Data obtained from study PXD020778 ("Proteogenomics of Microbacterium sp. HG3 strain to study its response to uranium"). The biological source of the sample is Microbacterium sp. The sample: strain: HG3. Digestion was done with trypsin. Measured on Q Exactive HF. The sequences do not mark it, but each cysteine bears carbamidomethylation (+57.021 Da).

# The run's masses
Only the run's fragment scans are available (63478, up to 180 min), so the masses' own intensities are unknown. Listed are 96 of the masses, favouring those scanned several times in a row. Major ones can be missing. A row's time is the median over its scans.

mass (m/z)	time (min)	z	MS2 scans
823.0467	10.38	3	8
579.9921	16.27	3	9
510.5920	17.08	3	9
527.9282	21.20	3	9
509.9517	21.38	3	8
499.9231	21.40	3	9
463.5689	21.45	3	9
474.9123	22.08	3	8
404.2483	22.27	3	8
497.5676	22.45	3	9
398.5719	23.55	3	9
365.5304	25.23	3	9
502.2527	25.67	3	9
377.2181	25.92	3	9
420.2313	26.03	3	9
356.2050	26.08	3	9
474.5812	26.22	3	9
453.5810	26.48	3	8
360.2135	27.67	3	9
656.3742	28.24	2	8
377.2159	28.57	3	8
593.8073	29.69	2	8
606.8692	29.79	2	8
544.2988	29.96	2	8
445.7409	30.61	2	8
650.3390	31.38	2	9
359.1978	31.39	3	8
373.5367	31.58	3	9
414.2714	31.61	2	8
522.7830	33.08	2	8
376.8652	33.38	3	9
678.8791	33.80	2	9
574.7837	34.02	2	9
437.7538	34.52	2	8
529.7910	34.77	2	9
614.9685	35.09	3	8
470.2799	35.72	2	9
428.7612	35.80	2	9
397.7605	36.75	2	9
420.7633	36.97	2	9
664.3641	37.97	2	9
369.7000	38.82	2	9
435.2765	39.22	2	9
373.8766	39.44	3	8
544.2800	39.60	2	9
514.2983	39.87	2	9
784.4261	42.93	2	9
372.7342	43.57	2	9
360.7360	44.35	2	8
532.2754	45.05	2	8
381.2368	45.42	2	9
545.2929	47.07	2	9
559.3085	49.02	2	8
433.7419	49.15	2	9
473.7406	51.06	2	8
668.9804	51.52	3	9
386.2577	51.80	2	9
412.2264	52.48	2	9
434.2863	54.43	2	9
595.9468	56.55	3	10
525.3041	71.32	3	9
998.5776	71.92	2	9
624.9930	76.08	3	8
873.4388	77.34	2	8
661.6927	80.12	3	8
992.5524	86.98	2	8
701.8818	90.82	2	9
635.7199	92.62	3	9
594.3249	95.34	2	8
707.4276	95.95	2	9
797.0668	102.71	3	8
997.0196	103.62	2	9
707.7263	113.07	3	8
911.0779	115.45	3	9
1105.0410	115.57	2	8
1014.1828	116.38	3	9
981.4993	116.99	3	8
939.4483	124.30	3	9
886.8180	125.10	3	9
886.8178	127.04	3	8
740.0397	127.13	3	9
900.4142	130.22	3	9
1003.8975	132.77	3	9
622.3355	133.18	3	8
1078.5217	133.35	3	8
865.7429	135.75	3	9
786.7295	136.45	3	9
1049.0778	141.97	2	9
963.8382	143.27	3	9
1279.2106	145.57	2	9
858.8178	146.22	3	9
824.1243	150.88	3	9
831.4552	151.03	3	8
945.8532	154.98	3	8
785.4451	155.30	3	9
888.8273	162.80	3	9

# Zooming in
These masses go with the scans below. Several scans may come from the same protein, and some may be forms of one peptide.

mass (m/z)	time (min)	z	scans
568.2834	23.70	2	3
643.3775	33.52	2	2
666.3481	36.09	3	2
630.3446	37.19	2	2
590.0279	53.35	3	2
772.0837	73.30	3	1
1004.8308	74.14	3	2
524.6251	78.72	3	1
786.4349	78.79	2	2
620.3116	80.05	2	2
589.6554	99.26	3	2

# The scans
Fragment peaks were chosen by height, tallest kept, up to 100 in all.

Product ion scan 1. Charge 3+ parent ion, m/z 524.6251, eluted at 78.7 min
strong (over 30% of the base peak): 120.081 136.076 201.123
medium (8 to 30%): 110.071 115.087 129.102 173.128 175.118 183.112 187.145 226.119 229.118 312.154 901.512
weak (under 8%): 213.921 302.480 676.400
Proposed sequence: DIEVTIPQSTVTLR (strong, 90%)
Source protein: non-specific protein-tyrosine kinase (F6W70_12350, A0AAD3ZXN1, Microbacterium maritypicum)
What each peak is: 175.118 = y1, 201.123 = a2, 226.119 = int PQ, 229.118 = b2, 676.400 = y6, 901.512 = y8

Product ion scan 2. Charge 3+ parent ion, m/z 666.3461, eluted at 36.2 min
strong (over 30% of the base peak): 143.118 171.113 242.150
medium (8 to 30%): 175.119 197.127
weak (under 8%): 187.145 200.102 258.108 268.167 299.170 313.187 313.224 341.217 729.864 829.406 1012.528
Proposed sequence: GIAVAQEPLGHTSEEFRR (weak, 60%)
Source protein: non-specific protein-tyrosine kinase (F6W70_12350, A0AAD3ZXN1, Microbacterium maritypicum), if the peptide is right
What each peak is: 143.118 = a2, 171.113 = b2, 175.119 = y1, 200.102 = int AQ, 242.150 = b3, 258.108 = int QE, 268.167 = int PLG, 299.170 = int VAQ, 313.224 = a4, 341.217 = b4

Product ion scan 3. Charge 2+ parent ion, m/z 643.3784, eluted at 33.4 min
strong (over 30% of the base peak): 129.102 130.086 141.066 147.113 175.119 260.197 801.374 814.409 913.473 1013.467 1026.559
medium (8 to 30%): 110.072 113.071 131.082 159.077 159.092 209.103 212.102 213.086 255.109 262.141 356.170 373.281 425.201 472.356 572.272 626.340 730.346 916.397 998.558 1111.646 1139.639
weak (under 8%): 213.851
Proposed sequence: LREAGATDVLLK (strong, 90%)
What each peak is: 129.102 = y1-H2O, 130.086 = y1-NH3, 147.113 = y1, 260.197 = y2, 373.281 = y3, 472.356 = y4, 814.409 = b8, 913.473 = b9, 998.558 = y10-H2O, 1026.559 = b10, 1111.646 = a11, 1139.639 = b11
Apparently also in the isolation window: GTNPDASAFYDK, 2+, precursor 643.29. Ions: 159.077 = b2, 262.141 = y2, 425.201 = y3, 572.272 = y4, 730.346 = y6, 801.374 = y7

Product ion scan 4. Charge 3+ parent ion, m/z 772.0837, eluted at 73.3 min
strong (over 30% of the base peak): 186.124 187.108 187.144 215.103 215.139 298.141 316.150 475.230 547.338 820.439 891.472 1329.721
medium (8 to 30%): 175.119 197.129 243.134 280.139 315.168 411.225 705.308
Proposed sequence: DVTIEIEGKPDLLASADKPFR (strong, 90%)
What each peak is: 175.119 = y1, 186.124 = int GK, 187.108 = a2, 187.144 = int TI-CO, 197.129 = int TI-H2O, 215.103 = b2, 215.139 = int TI, 243.134 = int IE, 298.141 = b3-H2O, 315.168 = int EGK, 316.150 = b3, 411.225 = b4-H2O, 547.338 = y4, 820.439 = y7, 891.472 = y8, 1329.721 = y12

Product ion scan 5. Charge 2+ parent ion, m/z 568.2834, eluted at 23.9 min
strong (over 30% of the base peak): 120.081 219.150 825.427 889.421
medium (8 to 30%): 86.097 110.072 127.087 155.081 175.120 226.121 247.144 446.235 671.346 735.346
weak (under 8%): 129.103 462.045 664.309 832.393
Proposed sequence: FVGPAAM(ox)AAER (very strong, 99%)
Source protein: Mannitol-1-phosphate 5-dehydrogenase (NMQ05_06295, A0ACD4B902, Microbacterium maritypicum)
What each peak is: 120.081 = imm F, 127.087 = int GP-CO, 155.081 = int GP, 175.120 = y1, 219.150 = a2, 226.121 = int GPA, 247.144 = b2, 446.235 = y4, 664.309 = y6, 671.346 = y7-CH4SO, 735.346 = y7, 825.427 = y9-CH4SO, 832.393 = b9, 889.421 = y9

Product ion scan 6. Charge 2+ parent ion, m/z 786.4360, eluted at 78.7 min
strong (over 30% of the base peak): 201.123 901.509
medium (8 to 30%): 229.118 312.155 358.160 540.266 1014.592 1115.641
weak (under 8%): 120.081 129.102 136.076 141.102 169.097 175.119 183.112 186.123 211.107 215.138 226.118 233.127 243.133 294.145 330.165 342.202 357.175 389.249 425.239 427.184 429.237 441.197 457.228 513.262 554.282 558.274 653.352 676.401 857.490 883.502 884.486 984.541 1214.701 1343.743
Same neutral mass as scan 1, at another charge and at about the same time. Shared peaks include scan 1's b2, y1, y6 and y8.
Proposed sequence: DIEVTIPQSTVTLR (very strong, 99%)
Source protein: non-specific protein-tyrosine kinase (F6W70_12350, A0AAD3ZXN1, Microbacterium maritypicum)
What each peak is: 175.119 = y1, 201.123 = a2, 211.107 = b2-H2O, 215.138 = int TI, 226.118 = int PQ, 229.118 = b2, 243.133 = int IE, 330.165 = a3, 342.202 = int IEV, 358.160 = b3, 389.249 = y3, 457.228 = b4, 513.262 = int PQSTV, 540.266 = b5-H2O, 558.274 = b5, 653.352 = b6-H2O, 676.401 = y6, 883.502 = y8-H2O, 884.486 = y8-NH3, 901.509 = y8, 1014.592 = y9, 1115.641 = y10, 1214.701 = y11, 1343.743 = y12

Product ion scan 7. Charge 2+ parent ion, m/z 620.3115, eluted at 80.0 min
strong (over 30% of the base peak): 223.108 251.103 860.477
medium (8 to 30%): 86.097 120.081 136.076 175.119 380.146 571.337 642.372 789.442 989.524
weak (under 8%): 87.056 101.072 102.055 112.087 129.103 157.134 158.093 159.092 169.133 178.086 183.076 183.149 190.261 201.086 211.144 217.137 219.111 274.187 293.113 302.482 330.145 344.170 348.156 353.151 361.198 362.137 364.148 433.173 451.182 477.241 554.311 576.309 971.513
Proposed sequence: SYEAFAPIWR (very strong, 99%)
What each peak is: 86.097 = imm L/I, 102.055 = imm E, 112.087 = imm R-NH3, 120.081 = imm F, 136.076 = imm Y, 158.093 = y1-NH3, 159.092 = imm W, 175.119 = y1, 183.076 = int EA-H2O, 183.149 = int PI-CO, 201.086 = int EA, 211.144 = int PI, 219.111 = int AF, 223.108 = a2, 251.103 = b2, 293.113 = int YE, 330.145 = int EAF-H2O, 344.170 = y2-NH3, 348.156 = int EAF, 361.198 = y2, 362.137 = b3-H2O, 364.148 = int YEA, 380.146 = b3, 433.173 = b4-H2O, 451.182 = b4, 554.311 = y4-NH3, 571.337 = y4, 642.372 = y5, 789.442 = y6, 860.477 = y7, 971.513 = y8-H2O, 989.524 = y8

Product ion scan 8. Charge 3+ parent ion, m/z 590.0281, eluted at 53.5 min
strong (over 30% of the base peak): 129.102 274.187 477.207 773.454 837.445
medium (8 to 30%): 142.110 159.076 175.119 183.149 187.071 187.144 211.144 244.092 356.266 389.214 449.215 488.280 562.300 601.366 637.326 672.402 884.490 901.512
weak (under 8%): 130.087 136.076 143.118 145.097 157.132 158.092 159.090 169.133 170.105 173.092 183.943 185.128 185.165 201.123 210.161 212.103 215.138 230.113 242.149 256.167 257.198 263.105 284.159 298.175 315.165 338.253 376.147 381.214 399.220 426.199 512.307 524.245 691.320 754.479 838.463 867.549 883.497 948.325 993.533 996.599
Proposed sequence: KKVPLSTLQTALVDVR (very strong, 99%)
What each peak is: 129.102 = b2^2+, 145.097 = int TA-CO, 157.132 = int AL-CO, 158.092 = y1-NH3, 173.092 = int TA, 175.119 = y1, 183.149 = int PL-CO, 185.128 = int AL, 187.144 = int TL-CO, 201.123 = int LS, 211.144 = int PL, 212.103 = int QT-H2O, 215.138 = int TL, 230.113 = int QT, 242.149 = int LQ, 257.198 = b2, 274.187 = y2, 298.175 = int PLS, 338.253 = b3-H2O, 356.266 = b3, 389.214 = y3, 488.280 = y4, 512.307 = int PLSTL, 601.366 = y5, 672.402 = y6, 754.479 = b7, 773.454 = y7, 883.497 = y8-H2O, 884.490 = y8-NH3, 901.512 = y8

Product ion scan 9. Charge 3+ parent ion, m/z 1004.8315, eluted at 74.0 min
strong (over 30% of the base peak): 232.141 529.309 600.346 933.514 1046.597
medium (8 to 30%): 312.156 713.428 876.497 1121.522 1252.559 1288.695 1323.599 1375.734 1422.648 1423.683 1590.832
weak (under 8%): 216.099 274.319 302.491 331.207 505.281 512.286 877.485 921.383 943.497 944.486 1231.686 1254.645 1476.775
Proposed sequence: AKAAYDDADTVMAVNTSGGQIGYLAPTVGR (very strong, 99%)
What each peak is: 216.099 = int NT, 232.141 = y2, 331.207 = y3, 505.281 = b5, 512.286 = y5-NH3, 529.309 = y5, 600.346 = y6, 713.428 = y7, 876.497 = y8, 921.383 = b9, 933.514 = y9, 1046.597 = y10, 1121.522 = b11, 1231.686 = y12, 1252.559 = b12, 1288.695 = y13, 1323.599 = b13, 1375.734 = y14, 1422.648 = b14, 1476.775 = y15, 1590.832 = y16

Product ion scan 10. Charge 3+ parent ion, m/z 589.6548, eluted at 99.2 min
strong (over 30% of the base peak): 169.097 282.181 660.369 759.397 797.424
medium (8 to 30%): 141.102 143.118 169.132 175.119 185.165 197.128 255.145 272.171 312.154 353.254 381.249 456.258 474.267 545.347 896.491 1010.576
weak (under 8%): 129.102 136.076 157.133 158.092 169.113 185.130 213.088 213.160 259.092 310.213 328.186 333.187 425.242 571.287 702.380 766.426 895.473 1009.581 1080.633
Proposed sequence: VLDPVIEELGLDTTPR (very strong, 99%)
Source protein: non-specific protein-tyrosine kinase (F6W70_12350, A0AAD3ZXN1, Microbacterium maritypicum)
What each peak is: 158.092 = y1-NH3, 175.119 = y1, 185.165 = a2, 213.160 = b2, 255.145 = y2-NH3, 272.171 = y2, 310.213 = int PVI, 312.154 = int DPV, 328.186 = b3, 425.242 = b4, 456.258 = y4-H2O, 474.267 = y4, 571.287 = y5-H2O, 702.380 = y6, 759.397 = y7, 766.426 = b7, 895.473 = b8

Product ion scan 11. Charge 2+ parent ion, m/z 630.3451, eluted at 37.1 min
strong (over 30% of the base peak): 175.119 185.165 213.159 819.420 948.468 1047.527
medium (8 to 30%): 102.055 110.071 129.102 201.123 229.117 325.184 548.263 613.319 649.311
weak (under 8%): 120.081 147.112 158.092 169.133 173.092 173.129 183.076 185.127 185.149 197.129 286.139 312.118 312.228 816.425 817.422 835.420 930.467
Proposed sequence: LVVDHDVVAHR (strong, 90%)
Source protein: DUF6259 domain-containing protein (NS220_05045, A0A147EZ28, Microbacterium testaceum)
What each peak is: 110.071 = imm H, 158.092 = y1-NH3, 175.119 = y1, 185.165 = a2, 213.159 = b2, 312.228 = b3, 948.468 = y8, 1047.527 = y9

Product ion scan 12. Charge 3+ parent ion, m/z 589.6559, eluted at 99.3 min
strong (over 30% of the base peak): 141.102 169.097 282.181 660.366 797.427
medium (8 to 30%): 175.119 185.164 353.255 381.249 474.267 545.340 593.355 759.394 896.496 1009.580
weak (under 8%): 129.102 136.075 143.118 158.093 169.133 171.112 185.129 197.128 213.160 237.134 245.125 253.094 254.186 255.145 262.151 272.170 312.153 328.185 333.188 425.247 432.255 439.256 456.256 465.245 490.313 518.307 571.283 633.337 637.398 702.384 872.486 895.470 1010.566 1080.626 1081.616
Same precursor as scan 10 and at about the same time. Recurring here: scan 10's b3, b4, b8, y1, y2, y4, y6 and y7.
Proposed sequence: VLDPVIEELGLDTTPR (very strong, 99%)
Source protein: non-specific protein-tyrosine kinase (F6W70_12350, A0AAD3ZXN1, Microbacterium maritypicum)
What each peak is: 158.093 = y1-NH3, 175.119 = y1, 185.164 = a2, 213.160 = b2, 255.145 = y2-NH3, 272.170 = y2, 328.185 = b3, 425.247 = b4, 456.256 = y4-H2O, 474.267 = y4, 571.283 = y5-H2O, 637.398 = b6, 702.384 = y6, 759.394 = y7, 872.486 = y8, 895.470 = b8

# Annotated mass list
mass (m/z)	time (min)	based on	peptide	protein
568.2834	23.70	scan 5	FVGPAAM(ox)AAER	Mannitol-1-phosphate 5-dehydrogenase (A0ACD4B902)
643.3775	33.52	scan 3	LREAGATDVLLK	-
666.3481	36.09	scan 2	GIAVAQEPLGHTSEEFRR (uncertain)	non-specific protein-tyrosine kinase (A0AAD3ZXN1), if the peptide is right
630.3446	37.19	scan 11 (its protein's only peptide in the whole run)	LVVDHDVVAHR	DUF6259 domain-containing protein (A0A147EZ28) (rests on one peptide)
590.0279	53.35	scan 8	KKVPLSTLQTALVDVR	-
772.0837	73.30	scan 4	DVTIEIEGKPDLLASADKPFR	-
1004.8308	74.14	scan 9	AKAAYDDADTVMAVNTSGGQIGYLAPTVGR	-
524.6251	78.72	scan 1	DIEVTIPQSTVTLR	non-specific protein-tyrosine kinase (A0AAD3ZXN1)
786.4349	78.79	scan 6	DIEVTIPQSTVTLR	non-specific protein-tyrosine kinase (A0AAD3ZXN1)
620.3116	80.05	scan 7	SYEAFAPIWR	-
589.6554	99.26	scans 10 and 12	VLDPVIEELGLDTTPR	non-specific protein-tyrosine kinase (A0AAD3ZXN1)

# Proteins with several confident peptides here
- Scans 1, 6, 10 and 12: 2 peptides of non-specific protein-tyrosine kinase (F6W70_12350, A0AAD3ZXN1, Microbacterium maritypicum). These scans cover residues 86-101 and 106-119 of its 450 residues. Scan 2 may belong here too.